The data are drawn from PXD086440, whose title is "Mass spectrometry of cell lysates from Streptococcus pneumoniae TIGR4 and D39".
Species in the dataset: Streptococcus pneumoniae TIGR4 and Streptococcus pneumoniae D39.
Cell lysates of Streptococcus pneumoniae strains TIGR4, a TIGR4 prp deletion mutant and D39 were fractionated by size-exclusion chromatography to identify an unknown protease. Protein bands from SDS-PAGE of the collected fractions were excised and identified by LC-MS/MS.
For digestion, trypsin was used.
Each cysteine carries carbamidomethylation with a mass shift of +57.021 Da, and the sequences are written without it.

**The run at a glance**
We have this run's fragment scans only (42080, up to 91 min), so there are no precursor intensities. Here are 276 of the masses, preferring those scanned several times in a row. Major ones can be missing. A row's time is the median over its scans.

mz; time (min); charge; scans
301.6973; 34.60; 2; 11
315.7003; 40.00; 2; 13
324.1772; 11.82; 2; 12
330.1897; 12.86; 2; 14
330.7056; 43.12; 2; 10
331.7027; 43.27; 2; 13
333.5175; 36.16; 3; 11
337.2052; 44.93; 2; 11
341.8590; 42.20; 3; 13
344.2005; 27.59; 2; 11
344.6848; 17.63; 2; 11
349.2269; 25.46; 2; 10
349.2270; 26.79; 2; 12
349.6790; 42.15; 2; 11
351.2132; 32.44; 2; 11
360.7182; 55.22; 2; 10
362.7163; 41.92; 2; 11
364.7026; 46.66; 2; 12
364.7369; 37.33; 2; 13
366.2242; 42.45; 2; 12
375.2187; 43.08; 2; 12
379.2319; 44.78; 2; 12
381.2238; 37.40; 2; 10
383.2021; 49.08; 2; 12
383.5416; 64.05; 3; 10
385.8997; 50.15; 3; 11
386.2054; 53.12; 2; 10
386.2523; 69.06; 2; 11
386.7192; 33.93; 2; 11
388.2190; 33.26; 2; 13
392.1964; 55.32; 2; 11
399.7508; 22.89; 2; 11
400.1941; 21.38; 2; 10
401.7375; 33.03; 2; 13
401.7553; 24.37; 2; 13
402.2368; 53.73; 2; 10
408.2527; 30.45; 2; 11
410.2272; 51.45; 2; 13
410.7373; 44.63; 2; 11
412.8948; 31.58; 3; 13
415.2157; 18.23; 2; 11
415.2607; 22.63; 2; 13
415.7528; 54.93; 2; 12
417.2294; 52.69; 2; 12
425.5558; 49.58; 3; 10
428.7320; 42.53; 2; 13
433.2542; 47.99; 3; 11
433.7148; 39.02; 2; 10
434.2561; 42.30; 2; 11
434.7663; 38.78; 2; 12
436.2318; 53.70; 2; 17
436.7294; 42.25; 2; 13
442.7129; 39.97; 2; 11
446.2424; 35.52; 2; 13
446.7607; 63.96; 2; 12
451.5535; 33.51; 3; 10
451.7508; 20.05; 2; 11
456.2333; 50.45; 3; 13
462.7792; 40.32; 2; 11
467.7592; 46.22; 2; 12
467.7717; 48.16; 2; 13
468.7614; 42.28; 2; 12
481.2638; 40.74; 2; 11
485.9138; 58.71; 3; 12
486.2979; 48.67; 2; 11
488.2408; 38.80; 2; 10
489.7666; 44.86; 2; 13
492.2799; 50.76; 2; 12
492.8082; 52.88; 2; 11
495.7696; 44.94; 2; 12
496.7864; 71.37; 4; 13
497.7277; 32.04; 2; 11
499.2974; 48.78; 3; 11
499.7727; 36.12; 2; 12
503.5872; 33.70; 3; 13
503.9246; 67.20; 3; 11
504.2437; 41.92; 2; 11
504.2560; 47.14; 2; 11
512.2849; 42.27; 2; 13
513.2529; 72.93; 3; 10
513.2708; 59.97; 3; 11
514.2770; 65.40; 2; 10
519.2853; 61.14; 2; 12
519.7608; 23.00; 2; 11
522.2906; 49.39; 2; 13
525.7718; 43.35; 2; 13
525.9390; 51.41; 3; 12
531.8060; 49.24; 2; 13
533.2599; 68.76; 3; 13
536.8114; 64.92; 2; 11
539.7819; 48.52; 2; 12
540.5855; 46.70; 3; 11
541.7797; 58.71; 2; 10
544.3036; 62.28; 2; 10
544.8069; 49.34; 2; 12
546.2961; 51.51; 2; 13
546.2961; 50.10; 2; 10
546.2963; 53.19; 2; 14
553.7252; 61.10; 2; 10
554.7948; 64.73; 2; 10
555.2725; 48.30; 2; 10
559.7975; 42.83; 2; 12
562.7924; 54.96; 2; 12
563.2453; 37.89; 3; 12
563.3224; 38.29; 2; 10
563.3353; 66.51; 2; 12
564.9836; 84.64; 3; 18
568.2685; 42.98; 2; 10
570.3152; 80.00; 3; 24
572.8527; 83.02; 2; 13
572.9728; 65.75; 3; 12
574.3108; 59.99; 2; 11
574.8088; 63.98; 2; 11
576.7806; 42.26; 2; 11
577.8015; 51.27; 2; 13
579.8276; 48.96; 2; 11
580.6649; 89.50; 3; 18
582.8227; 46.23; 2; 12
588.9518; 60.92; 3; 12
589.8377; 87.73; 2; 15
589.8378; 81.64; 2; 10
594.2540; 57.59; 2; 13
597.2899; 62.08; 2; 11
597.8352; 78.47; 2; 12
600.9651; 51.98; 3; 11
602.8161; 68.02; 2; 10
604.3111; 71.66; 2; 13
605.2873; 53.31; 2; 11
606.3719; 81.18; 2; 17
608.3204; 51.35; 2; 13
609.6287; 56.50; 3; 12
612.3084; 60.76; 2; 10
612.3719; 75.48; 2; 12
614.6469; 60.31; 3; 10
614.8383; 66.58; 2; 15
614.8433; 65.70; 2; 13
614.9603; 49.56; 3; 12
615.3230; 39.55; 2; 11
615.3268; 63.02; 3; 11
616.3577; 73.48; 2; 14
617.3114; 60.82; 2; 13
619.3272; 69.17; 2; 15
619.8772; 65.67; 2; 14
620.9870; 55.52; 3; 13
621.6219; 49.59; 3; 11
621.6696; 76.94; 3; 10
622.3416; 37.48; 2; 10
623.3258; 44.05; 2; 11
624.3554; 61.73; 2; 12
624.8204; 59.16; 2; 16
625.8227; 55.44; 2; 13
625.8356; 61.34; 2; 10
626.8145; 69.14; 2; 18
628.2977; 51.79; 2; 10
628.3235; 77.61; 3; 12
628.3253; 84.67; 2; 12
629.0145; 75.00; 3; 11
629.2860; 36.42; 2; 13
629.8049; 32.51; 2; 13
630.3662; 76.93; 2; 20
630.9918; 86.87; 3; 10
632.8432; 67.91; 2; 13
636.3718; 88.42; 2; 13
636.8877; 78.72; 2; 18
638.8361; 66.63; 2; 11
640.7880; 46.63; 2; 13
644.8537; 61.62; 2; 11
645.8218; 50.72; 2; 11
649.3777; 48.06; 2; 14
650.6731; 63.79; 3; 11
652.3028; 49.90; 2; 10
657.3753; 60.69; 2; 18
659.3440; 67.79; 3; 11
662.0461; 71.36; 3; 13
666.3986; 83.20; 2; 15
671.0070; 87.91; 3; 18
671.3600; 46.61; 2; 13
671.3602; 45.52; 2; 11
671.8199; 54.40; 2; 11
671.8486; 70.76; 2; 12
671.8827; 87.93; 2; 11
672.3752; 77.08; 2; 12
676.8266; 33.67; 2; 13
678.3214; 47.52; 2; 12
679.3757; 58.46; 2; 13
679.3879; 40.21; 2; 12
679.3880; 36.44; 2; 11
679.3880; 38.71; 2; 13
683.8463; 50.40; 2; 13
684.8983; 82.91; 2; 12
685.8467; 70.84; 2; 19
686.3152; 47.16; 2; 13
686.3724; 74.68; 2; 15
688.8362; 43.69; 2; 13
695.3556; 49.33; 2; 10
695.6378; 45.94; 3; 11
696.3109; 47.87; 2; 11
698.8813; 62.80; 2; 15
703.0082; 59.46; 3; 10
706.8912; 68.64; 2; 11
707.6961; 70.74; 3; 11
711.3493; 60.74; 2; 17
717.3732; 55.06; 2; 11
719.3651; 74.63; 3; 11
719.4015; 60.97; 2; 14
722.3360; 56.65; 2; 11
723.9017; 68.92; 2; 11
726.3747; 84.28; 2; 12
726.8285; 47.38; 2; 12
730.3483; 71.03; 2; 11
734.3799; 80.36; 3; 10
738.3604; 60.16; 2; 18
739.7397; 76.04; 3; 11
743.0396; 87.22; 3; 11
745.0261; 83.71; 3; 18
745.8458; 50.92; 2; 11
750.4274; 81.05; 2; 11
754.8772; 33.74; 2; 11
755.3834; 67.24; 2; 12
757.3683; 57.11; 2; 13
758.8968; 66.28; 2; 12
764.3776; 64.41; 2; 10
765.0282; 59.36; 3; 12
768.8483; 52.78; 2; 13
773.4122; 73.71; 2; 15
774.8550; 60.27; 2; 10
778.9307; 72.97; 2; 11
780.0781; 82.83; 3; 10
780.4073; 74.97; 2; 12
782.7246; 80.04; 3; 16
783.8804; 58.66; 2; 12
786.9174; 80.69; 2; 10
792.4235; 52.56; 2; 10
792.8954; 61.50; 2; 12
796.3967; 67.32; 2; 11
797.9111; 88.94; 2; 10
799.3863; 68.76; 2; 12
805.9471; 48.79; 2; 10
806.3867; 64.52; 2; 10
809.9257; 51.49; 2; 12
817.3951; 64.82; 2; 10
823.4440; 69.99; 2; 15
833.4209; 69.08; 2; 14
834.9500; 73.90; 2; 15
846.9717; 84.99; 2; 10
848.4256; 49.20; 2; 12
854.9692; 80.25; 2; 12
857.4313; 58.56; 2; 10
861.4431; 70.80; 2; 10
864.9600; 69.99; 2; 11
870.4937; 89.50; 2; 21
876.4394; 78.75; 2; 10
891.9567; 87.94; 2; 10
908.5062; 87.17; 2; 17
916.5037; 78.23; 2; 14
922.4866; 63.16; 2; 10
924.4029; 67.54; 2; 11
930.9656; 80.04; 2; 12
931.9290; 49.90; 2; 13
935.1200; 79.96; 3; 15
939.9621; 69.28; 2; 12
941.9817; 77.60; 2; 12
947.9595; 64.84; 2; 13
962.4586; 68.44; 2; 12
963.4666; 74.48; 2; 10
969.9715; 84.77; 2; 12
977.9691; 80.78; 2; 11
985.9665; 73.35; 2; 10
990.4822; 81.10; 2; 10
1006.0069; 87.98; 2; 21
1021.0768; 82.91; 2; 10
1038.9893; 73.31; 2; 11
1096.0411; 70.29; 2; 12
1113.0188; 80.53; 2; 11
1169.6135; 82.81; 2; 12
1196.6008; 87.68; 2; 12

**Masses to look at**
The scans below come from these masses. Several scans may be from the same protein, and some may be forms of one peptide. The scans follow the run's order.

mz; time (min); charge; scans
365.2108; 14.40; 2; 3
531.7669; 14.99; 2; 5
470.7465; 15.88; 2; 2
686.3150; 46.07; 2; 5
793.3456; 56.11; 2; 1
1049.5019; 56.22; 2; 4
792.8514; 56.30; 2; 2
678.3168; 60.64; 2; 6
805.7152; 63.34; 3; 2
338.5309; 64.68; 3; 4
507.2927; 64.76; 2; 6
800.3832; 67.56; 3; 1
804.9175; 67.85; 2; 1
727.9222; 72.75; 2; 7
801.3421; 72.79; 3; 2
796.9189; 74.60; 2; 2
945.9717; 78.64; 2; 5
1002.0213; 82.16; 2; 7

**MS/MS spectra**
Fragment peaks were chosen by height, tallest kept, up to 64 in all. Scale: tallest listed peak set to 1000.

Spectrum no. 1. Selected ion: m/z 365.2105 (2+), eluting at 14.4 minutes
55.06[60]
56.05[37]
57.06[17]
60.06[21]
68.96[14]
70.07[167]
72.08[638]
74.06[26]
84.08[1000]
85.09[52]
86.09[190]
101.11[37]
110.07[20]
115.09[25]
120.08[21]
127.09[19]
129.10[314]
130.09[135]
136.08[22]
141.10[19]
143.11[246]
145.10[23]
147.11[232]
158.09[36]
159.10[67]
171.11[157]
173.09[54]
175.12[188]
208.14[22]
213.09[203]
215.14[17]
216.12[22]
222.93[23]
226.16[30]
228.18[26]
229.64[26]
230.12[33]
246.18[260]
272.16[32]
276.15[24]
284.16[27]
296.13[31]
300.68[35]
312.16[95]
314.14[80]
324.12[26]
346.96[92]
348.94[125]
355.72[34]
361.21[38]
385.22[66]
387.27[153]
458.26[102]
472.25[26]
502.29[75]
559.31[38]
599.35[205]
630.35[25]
Annotation:
  147.11 y1 +K
  246.18 y2 +V
  361.21 y3 +D
  458.26 y4 +P
  559.31 y5 +T
  630.35 y6 +A
  171.11 b2 +VA
  272.16 b3 +T
  129.10 y1-H2O
  296.13 internal TPD-H2O
  312.16 internal PDV
  314.14 internal TPD
  70.07 Imm-P
  72.08 Imm-V
  74.06 Imm-T
  101.11 Imm-K
Peptide call: VATPDVK, 0.99

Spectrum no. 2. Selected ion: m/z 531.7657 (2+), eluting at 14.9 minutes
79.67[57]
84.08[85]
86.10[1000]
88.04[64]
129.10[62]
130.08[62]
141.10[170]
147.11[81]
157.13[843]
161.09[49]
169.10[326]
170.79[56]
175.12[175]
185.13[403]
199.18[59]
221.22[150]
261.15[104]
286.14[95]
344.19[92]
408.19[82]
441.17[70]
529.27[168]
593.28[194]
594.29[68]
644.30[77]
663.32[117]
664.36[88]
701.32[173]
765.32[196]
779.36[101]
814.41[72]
Annotation:
  147.11 y1 +K
  261.15 y3 +GG
  408.19 y4 +M[Oxidation]
  593.28 y7 +GGA
  765.32 y9 +GD
  185.13 b2 +AI
  129.10 y1-H2O
  130.08 y1-NH3
  344.19 y4-CH4SO
  529.27 y7-CH4SO
  644.30 y8-CH4SO
  701.32 y9-CH4SO
  814.41 y10-CH4SO
  157.13 a2
  286.14 internal IGD
  84.08 Imm-K-NH3
  86.10 Imm-L/I
  88.04 Imm-D
Peptide call: AIIGDGGAM[Oxidation]GGK, 0.99

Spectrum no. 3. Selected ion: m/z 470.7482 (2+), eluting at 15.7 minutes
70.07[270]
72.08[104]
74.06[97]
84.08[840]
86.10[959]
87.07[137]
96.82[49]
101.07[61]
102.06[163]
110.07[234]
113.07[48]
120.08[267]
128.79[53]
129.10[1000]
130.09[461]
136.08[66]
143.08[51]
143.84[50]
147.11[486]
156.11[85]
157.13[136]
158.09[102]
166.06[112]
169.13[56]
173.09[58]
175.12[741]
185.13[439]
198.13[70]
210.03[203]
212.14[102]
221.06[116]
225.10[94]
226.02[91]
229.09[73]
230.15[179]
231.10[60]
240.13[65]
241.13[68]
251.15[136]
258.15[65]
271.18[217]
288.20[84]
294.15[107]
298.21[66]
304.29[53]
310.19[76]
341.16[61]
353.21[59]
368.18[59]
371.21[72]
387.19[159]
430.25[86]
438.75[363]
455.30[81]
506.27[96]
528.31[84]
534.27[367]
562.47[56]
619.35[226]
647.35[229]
Annotation:
  147.11 y1 +K
  294.15 y2 +M[Oxidation]
  258.15 b2 +TR
  387.19 b3 +E
  534.27 b4 +F
  647.35 b5 +I
  129.10 y1-H2O
  230.15 y2-CH4SO
  241.13 b2-NH3
  74.06 a1
  506.27 a4
  619.35 a5
  438.75 precursor-CH4SO 2+
  86.10 Imm-L/I
  102.06 Imm-E
  120.08 Imm-F
Peptide call: TREFIM[Oxidation]K, 0.99

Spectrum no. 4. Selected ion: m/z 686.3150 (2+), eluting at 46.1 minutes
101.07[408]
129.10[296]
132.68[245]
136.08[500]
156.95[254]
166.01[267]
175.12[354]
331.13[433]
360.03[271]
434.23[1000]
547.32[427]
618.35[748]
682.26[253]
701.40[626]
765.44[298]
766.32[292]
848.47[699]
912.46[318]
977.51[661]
Annotation:
  175.12 y1 +R
  434.23 y4 +TSA
  547.32 y5 +I
  618.35 y6 +A
  912.46 y8 +FM[Oxidation]
  331.13 b3 +DSQ
  701.40 y7-CH4SO
  848.47 y8-CH4SO
  977.51 y9-CH4SO
  101.07 Imm-Q
Peptide call: DSQEFM[Oxidation]AITSAR, 0.99

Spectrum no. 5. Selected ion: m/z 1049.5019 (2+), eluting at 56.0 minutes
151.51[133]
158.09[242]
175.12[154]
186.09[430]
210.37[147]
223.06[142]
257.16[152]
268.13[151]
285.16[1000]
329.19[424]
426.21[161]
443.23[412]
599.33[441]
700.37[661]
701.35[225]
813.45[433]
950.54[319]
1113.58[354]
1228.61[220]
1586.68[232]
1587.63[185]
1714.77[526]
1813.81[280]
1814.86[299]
Annotation:
  175.12 y1 +R
  329.19 y3 +PG
  443.23 y4 +N
  599.33 y6 +GV
  700.37 y7 +T
  813.45 y8 +L
  1113.58 y10 +YH
  1228.61 y11 +D
  1714.77 y16
  1813.81 y17 +V
  186.09 b2 +NA
  285.16 b3 +V
  426.21 y4-NH3
  268.13 b3-NH3
  158.09 a2
  257.16 a3
Peptide call: NAVVGANEDDYHLTGVNPGR, 0.99

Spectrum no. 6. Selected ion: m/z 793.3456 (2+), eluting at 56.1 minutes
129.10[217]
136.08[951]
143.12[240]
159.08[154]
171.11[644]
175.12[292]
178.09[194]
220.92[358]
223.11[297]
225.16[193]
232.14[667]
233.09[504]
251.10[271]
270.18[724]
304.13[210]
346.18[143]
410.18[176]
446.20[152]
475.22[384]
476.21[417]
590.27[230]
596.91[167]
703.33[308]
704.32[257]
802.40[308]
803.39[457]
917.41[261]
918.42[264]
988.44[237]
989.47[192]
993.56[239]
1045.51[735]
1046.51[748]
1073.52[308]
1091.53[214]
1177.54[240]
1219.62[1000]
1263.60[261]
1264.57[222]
Annotation:
  175.12 y1 +R
  232.14 y2 +G
  476.21 y4 +EN[Deamidated]
  704.32 y6 +LD
  803.39 y7 +V
  918.42 y8 +D
  251.10 b2 +YS
  233.09 b2-H2O
  304.13 b3-H2O
  223.11 a2
  136.08 Imm-Y
Peptide call: YSASMGADVLDEN[Deamidated]GR, 0.75; anything else, 0.25

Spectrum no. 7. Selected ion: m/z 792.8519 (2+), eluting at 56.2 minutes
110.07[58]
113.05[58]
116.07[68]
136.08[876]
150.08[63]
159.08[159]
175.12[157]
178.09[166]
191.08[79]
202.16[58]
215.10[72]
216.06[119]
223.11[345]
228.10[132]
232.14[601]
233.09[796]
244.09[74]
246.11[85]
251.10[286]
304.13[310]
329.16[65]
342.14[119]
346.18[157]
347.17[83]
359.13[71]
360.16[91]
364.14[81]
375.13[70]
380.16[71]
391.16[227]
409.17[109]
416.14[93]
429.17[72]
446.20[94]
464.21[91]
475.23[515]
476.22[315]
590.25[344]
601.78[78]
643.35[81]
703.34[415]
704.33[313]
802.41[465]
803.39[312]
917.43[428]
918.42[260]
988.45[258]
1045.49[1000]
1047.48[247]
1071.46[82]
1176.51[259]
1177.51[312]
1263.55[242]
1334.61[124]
Annotation:
  175.12 y1 +R
  232.14 y2 +G
  346.18 y3 +N
  475.23 y4 +E
  590.25 y5 +D
  703.34 y6 +L
  802.41 y7 +V
  917.43 y8 +D
  988.45 y9 +A
  1045.49 y10 +G
  1176.51 y11 +M
  1263.55 y12 +S
  1334.61 y13 +A
  251.10 b2 +YS
  409.17 b4 +AS
  233.09 b2-H2O
  304.13 b3-H2O
  391.16 b4-H2O
  223.11 a2
  159.08 internal SA
  215.10 internal DV
  244.09 internal EN
  375.13 internal MGAD
  416.14 internal DENG
  136.08 Imm-Y
  1177.51 y11 13C
Peptide call: YSASMGADVLDENGR, 0.99

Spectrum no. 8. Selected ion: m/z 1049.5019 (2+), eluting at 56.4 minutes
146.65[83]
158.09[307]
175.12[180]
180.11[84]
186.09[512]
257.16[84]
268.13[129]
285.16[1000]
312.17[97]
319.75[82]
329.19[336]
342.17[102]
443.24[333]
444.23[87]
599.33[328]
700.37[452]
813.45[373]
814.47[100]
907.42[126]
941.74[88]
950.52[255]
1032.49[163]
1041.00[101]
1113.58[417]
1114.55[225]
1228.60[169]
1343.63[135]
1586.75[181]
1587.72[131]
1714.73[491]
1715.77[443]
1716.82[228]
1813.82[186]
The same precursor as scan 5 and at about the same time. The peaks in common include scan 5's y3, y4, y6, y7, y8, y10, y11 and y17.
Annotation:
  175.12 y1 +R
  329.19 y3 +PG
  443.24 y4 +N
  599.33 y6 +GV
  700.37 y7 +T
  813.45 y8 +L
  950.52 y9 +H
  1113.58 y10 +Y
  1228.60 y11 +D
  1343.63 y12 +D
  1586.75 y14 +NE
  1813.82 y17 +VGA
  907.42 y17 2+
  186.09 b2 +NA
  285.16 b3 +V
  312.17 y3-NH3
  268.13 b3-NH3
  158.09 a2
  257.16 a3
  1041.00 precursor-NH3 2+
  342.17 internal VGAN
Peptide call: NAVVGANEDDYHLTGVNPGR, 0.99

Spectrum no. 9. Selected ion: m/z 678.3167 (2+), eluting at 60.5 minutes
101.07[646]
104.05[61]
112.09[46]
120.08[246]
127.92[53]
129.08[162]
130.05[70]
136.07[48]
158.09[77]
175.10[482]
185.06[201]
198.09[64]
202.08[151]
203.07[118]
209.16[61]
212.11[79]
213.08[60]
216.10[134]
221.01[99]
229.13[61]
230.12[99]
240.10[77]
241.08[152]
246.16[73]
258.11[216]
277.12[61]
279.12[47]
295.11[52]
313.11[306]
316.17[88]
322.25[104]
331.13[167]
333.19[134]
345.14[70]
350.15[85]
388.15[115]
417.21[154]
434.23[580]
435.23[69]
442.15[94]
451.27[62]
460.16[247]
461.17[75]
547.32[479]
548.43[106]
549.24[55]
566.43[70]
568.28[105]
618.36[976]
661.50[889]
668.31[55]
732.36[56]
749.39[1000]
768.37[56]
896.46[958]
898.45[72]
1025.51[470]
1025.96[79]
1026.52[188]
Relative to scan 4, the neutral mass is about 16.00 Da lighter. Shared peaks include scan 4's b3, y4, y5 and y6. Shifted by that mass: that scan's y8 to 896.46.
Annotation:
  246.16 y2 +AR
  333.19 y3 +S
  434.23 y4 +T
  547.32 y5 +I
  618.36 y6 +A
  749.39 y7 +M
  896.46 y8 +F
  1025.51 y9 +E
  203.07 b2 +DS
  331.13 b3 +Q
  460.16 b4 +E
  158.09 y1-NH3
  229.13 y2-NH3
  316.17 y3-NH3
  417.21 y4-NH3
  732.36 y7-NH3
  568.28 y10-H2O 2+
  185.06 b2-H2O
  313.11 b3-H2O
  442.15 b4-H2O
  198.09 internal SQ-H2O
  216.10 internal SQ
  230.12 internal QE-CO
  258.11 internal QE
  277.12 internal EF
  350.15 internal FMA
  101.07 Imm-Q
  104.05 Imm-M
  112.09 Imm-R-NH3
  120.08 Imm-F
Peptide call: DSQEFMAITSAR, 0.99

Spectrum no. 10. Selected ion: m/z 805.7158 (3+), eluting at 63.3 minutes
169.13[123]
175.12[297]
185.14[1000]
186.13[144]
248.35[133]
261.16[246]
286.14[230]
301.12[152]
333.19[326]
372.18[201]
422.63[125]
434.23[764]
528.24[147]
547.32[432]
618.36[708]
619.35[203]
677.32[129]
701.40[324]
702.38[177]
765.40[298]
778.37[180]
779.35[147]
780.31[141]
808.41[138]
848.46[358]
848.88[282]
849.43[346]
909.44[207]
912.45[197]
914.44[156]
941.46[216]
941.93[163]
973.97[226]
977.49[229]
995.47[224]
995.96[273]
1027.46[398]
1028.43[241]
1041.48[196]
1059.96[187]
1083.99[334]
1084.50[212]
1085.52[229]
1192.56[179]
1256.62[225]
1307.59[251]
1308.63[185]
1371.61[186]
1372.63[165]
Relative to scan 4, this peptide measures about 1043.51 Da heavier. Shared peaks include scan 4's y1, y4, y5, y6 and y8.
Annotation:
  175.12 y1 +R
  333.19 y3 +SA
  434.23 y4 +T
  547.32 y5 +I
  618.36 y6 +A
  765.40 y7 +M[Oxidation]
  912.45 y8 +F
  1256.62 y11 +SQE
  1371.61 y12 +D
  848.46 y8-CH4SO
  677.32 y12-H2O 2+
Peptide call: AIIGDGGAM[Oxidation]GGKDSQEFM[Oxidation]AITSAR, 0.90

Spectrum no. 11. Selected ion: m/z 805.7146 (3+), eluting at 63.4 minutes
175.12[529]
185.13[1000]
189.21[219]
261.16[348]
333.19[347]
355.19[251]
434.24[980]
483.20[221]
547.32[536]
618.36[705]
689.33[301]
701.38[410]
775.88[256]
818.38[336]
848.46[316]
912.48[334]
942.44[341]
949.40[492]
The same precursor as scan 10 and at about the same time. Recurring here: that scan's y1, y3, y4, y5 and y6.
Annotation:
  175.12 y1 +R
  333.19 y3 +SA
  434.24 y4 +T
  547.32 y5 +I
  618.36 y6 +A
  912.48 y8 +FM[Oxidation]
  185.13 b2 +AI
  848.46 y8-CH4SO
Peptide call: AIIGDGGAM[Oxidation]GGKDSQEFM[Oxidation]AITSAR, 0.90

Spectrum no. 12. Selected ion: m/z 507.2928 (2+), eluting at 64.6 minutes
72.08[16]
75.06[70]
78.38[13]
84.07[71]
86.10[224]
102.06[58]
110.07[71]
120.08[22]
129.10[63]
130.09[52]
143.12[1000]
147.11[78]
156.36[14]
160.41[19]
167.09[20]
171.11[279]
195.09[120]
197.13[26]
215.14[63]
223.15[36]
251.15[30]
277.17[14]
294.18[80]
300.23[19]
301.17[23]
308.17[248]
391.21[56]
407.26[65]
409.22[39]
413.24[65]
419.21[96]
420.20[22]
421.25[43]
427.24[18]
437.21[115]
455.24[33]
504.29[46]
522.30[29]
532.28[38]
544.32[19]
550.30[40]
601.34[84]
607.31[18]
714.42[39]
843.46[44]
Annotation:
  147.11 y1 +K
  294.18 y2 +F
  407.26 y3 +I
  544.32 y4 +H
  601.34 y5 +G
  301.17 y5 2+
  714.42 y6 +I
  843.46 y7 +E
  171.11 b2 +GI
  413.24 b4 +EI
  607.31 b6 +GH
  129.10 y1-H2O
  130.09 y1-NH3
  143.12 a2
  167.09 internal GH-CO
  195.09 internal GH
  223.15 internal HI-CO
  251.15 internal HI
  308.17 internal IGH
  421.25 internal IGHI
  437.21 internal EIGH
  86.10 Imm-L/I
  102.06 Imm-E
  110.07 Imm-H
  120.08 Imm-F
Peptide call: GIEIGHIFK, 0.99

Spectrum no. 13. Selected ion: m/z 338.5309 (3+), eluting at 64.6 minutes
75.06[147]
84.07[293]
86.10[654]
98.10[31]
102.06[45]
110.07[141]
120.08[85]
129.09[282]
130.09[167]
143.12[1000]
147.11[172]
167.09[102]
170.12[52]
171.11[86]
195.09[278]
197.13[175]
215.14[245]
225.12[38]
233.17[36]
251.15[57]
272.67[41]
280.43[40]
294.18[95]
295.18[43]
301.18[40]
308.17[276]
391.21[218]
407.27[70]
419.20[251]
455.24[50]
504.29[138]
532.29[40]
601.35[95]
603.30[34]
Same neutral mass as scan 12, at another charge and at about the same time. Recurring here: that scan's b2, y1, y2, y3, y5 and y5 2+.
Annotation:
  147.11 y1 +K
  294.18 y2 +F
  407.27 y3 +I
  272.67 y4 2+ +H
  601.35 y5 +G
  301.18 y5 2+
  171.11 b2 +GI
  130.09 y1-NH3
  143.12 a2
  167.09 internal GH-CO
  195.09 internal GH
  251.15 internal HI
  308.17 internal IGH
  455.24 internal GHIF
  86.10 Imm-L/I
  102.06 Imm-E
  110.07 Imm-H
  120.08 Imm-F
Peptide call: GIEIGHIFK, 0.99

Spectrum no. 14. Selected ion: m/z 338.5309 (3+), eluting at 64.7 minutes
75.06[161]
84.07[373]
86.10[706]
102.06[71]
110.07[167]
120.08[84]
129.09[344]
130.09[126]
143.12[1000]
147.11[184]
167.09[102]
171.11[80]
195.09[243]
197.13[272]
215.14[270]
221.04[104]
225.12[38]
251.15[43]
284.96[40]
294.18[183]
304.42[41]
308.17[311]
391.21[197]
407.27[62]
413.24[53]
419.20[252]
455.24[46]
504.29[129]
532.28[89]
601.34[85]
The same precursor as scan 13 and at about the same time. The peaks in common include scan 13's b2, y1, y2, y3 and y5.
Annotation:
  147.11 y1 +K
  294.18 y2 +F
  407.27 y3 +I
  601.34 y5 +GH
  171.11 b2 +GI
  413.24 b4 +EI
  130.09 y1-NH3
  143.12 a2
  167.09 internal GH-CO
  195.09 internal GH
  251.15 internal HI
  308.17 internal IGH
  455.24 internal GHIF
  86.10 Imm-L/I
  102.06 Imm-E
  110.07 Imm-H
  120.08 Imm-F
Peptide call: GIEIGHIFK, 0.99

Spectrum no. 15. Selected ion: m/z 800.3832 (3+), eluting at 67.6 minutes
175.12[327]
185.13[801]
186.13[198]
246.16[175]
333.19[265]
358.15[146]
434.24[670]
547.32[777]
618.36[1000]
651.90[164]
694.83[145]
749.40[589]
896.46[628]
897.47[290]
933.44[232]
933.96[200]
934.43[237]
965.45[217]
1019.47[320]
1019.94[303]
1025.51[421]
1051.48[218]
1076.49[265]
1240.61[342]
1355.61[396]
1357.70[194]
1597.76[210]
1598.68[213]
Against scan 11, the neutral mass is about 15.99 Da lighter. Shared peaks include scan 11's b2, y1, y3, y4, y5 and y6.
Annotation:
  175.12 y1 +R
  246.16 y2 +A
  333.19 y3 +S
  434.24 y4 +T
  547.32 y5 +I
  618.36 y6 +A
  749.40 y7 +M
  896.46 y8 +F
  1025.51 y9 +E
  1240.61 y11 +SQ
  1355.61 y12 +D
  1597.76 y15 +GGK
  965.45 y19 2+
  1051.48 y21 2+ +GD
  185.13 b2 +AI
  1019.47 y21-CH4SO 2+
Peptide call: AIIGDGGAM[Oxidation]GGKDSQEFMAITSAR, 0.99

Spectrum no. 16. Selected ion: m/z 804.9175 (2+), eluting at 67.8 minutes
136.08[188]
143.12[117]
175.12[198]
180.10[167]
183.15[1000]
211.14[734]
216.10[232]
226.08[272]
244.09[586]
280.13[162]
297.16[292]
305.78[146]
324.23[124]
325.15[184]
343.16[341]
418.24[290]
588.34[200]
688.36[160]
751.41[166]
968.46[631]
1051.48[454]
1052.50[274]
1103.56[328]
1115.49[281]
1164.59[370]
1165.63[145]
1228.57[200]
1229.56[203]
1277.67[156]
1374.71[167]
Annotation:
  175.12 y1 +R
  418.24 y4 +GVS
  588.34 y6 +GI
  751.41 y7 +Y
  968.46 y9 +GC
  1115.49 y10 +M[Oxidation]
  1228.57 y11 +I
  1277.67 y12-CH4SO
  1374.71 y13-CH4SO
  143.12 a2
  324.23 internal PII
  136.08 Imm-Y
Peptide call: AVPIIM[Oxidation]GCYGIGVSR, 0.99

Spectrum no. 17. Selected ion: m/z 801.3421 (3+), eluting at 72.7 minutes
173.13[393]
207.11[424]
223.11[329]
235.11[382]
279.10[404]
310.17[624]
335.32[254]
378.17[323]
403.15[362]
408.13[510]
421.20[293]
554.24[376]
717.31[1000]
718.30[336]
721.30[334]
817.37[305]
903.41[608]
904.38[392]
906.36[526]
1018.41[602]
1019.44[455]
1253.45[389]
Annotation:
  310.17 y2 +YK
  554.24 y4 +DE
  717.31 y5 +Y
  903.41 y7 +SV
  721.30 b6
  906.36 b8 +AN
  421.20 y3-H2O
  1018.41 y17-NH3 2+
  235.11 internal AY
  279.10 internal YD
Peptide call: DAYSFHANYDSLDSVYDEYK, 0.90

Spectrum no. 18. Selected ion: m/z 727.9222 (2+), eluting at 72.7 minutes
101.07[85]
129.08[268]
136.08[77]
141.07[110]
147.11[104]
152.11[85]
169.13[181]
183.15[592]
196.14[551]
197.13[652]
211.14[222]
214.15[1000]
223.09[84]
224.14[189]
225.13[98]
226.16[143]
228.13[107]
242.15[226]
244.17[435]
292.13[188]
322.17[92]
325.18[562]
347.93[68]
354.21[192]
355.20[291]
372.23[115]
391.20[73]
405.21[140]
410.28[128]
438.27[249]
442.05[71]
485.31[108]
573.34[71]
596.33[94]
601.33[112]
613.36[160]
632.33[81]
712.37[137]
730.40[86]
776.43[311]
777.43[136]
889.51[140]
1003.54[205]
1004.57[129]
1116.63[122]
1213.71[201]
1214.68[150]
Annotation:
  147.11 y1 +K
  244.17 y2 +P
  372.23 y3 +Q
  485.31 y4 +I
  613.36 y5 +Q
  776.43 y6 +Y
  889.51 y7 +L
  1003.54 y8 +N
  1116.63 y9 +L
  1213.71 y10 +P
  242.15 b2 +QL
  226.16 y2-H2O
  355.20 y3-NH3
  596.33 y5-NH3
  224.14 b2-H2O
  322.17 b3-NH3
  101.07 a1
  214.15 a2
  183.15 internal LP-CO
  211.14 internal LP
  228.13 internal LN
  292.13 internal YQ
  325.18 internal PLN
  391.20 internal NLY
  405.21 internal LYQ
  438.27 internal LPLN
  601.33 internal PLNLY
  136.08 Imm-Y
Peptide call: QLPLNLYQIQPK, 0.99

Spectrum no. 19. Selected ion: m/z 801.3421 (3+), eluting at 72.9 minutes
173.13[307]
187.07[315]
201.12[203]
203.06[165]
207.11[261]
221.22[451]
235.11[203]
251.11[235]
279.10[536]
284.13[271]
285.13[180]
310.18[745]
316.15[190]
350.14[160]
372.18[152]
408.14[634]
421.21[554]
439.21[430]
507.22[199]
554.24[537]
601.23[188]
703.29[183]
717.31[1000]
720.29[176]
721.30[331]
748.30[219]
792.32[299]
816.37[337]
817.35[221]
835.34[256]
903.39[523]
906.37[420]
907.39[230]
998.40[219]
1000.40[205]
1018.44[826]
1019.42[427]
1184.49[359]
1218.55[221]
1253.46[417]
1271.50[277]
The same precursor as scan 17 and at about the same time. Recurring here: that scan's b6, b8, y2, y4, y5 and y7.
Annotation:
  310.18 y2 +YK
  439.21 y3 +E
  554.24 y4 +D
  717.31 y5 +Y
  816.37 y6 +V
  903.39 y7 +S
  1018.44 y8 +D
  1218.55 y10 +SL
  187.07 b2 +DA
  350.14 b3 +Y
  721.30 b6 +SFH
  792.32 b7 +A
  906.37 b8 +N
  1184.49 b10 +YD
  1271.50 b11 +S
  421.21 y3-H2O
  703.29 b6-H2O
  173.13 internal SL-CO
  201.12 internal SL
  203.06 internal DS
  207.11 internal AY-CO
  235.11 internal AY
  279.10 internal YD
  285.13 internal FH
  316.15 internal DSL
  408.14 internal YDE
Peptide call: DAYSFHANYDSLDSVYDEYK, 0.99

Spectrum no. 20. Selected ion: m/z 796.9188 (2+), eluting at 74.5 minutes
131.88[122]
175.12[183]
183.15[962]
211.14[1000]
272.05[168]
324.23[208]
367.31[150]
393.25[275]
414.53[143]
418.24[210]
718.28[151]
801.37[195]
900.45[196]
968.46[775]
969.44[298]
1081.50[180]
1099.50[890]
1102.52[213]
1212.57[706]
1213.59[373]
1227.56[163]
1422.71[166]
Compared with scan 16, the neutral mass is about 16.00 Da lighter. The peaks in common include scan 16's y1, y4 and y9. Moved by the same mass: scan 16's y10 to 1099.50, y11 to 1212.57.
Annotation:
  175.12 y1 +R
  418.24 y4 +GVS
  968.46 y9
  1099.50 y10 +M
  1212.57 y11 +I
  1422.71 y13 +PI
  1081.50 y10-H2O
  183.15 internal PI-CO
  211.14 internal PI
  324.23 internal PII
Peptide call: AVPIIMGCYGIGVSR, 0.90

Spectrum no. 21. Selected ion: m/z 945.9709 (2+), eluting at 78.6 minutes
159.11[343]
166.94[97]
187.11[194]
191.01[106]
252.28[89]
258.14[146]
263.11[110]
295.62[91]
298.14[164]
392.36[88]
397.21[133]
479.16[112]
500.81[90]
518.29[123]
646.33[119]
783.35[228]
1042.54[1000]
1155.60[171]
Annotation:
  518.29 y4
  1042.54 y9
  187.11 b2 +SV
  258.14 b3 +A
  159.11 a2
  298.14 internal PAE
  397.21 internal PAEV
Peptide call: SVASFDEIPAEVQEEIK, 0.90

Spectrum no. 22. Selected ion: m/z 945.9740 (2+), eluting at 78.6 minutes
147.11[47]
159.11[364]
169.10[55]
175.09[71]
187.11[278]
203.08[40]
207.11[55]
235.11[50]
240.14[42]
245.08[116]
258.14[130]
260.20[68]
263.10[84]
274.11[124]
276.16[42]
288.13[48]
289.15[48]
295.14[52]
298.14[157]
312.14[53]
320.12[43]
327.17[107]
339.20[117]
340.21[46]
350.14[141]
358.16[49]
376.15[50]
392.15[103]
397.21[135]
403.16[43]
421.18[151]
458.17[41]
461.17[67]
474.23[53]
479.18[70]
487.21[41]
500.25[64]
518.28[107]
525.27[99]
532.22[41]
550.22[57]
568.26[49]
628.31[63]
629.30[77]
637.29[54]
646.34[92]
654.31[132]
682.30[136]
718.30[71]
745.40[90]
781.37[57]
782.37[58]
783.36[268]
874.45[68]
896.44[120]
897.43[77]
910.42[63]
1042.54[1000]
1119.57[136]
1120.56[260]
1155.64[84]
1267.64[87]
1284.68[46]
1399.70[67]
Same precursor as scan 21 and at about the same time. The peaks in common include that scan's b2, b3, y4 and y9.
Annotation:
  147.11 y1 +K
  260.20 y2 +I
  518.28 y4 +EE
  646.34 y5 +Q
  745.40 y6 +V
  874.45 y7 +E
  1042.54 y9 +PA
  1155.64 y10 +I
  1284.68 y11 +E
  1399.70 y12 +D
  187.11 b2 +SV
  258.14 b3 +A
  629.30 y5-NH3
  1267.64 y11-NH3
  169.10 b2-H2O
  240.14 b3-H2O
  327.17 b4-H2O
  474.23 b5-H2O
  718.30 b7-H2O
  298.14 internal PAE
  350.14 internal SFD
  358.16 internal DEI
  392.15 internal FDE
  397.21 internal PAEV
  479.18 internal SFDE
  525.27 internal PAEVQ
  654.31 internal PAEVQE
Peptide call: SVASFDEIPAEVQEEIK, 0.99
Likely also present: MATGDFFPLQVNYEEK (2+), giving b2 203.08, y2 276.16, y4 568.26, y5 682.30, y6 781.37, y9 1119.57

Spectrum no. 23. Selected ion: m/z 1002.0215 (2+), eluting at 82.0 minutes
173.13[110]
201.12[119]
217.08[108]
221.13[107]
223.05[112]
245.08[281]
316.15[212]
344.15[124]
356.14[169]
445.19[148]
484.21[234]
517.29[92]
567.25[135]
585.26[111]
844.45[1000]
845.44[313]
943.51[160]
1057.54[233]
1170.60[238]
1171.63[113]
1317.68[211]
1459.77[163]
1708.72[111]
Annotation:
  844.45 y7
  943.51 y8 +V
  1057.54 y9 +N
  1317.68 y11 +FL
  1459.77 y13 +AA
  201.12 b2 +SI
  316.15 b3 +D
  445.19 b4 +E
  173.13 a2
  217.08 internal DE-CO
  245.08 internal DE
  356.14 internal PEE
Peptide call: SIDEVAAFLNVPEEQTIK, 0.90

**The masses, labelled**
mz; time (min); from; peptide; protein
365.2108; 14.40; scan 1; VATPDVK; proS
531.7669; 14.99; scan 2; AIIGDGGAM[Oxidation]GGK; proS
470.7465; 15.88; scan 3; TREFIM[Oxidation]K; proS
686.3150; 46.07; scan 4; DSQEFM[Oxidation]AITSAR; proS
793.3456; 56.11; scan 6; YSASMGADVLDEN[Deamidated]GR (uncertain); proS, if the peptide is right
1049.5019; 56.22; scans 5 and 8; NAVVGANEDDYHLTGVNPGR; proS
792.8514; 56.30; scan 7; YSASMGADVLDENGR; proS
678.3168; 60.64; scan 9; DSQEFMAITSAR; proS
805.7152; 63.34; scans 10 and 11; AIIGDGGAM[Oxidation]GGKDSQEFM[Oxidation]AITSAR; proS
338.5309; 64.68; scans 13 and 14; GIEIGHIFK; proS
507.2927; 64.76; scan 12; GIEIGHIFK; proS
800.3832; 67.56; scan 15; AIIGDGGAM[Oxidation]GGKDSQEFMAITSAR; proS
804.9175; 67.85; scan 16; AVPIIM[Oxidation]GCYGIGVSR; proS
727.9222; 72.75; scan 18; QLPLNLYQIQPK; proS
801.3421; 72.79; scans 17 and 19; DAYSFHANYDSLDSVYDEYK; proS
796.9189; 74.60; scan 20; AVPIIMGCYGIGVSR; proS
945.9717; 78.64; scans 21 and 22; SVASFDEIPAEVQEEIK; proS
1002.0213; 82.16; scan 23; SIDEVAAFLNVPEEQTIK; proS

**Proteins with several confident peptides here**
- Scans 1, 2, 3, 4, 5, 7, 8, 9, 10, 11, 12, 13, 14, 15, 16, 17, 18, 19, 20, 21, 22 and 23: 13 peptides of Proline--tRNA ligase (proS, Q97SR1). These scans cover residues 127-138, 152-178, 194-217, 229-245, 293-317, 393-412, 442-450 and 455-484 of its 617 residues. Scan 6 may belong here too.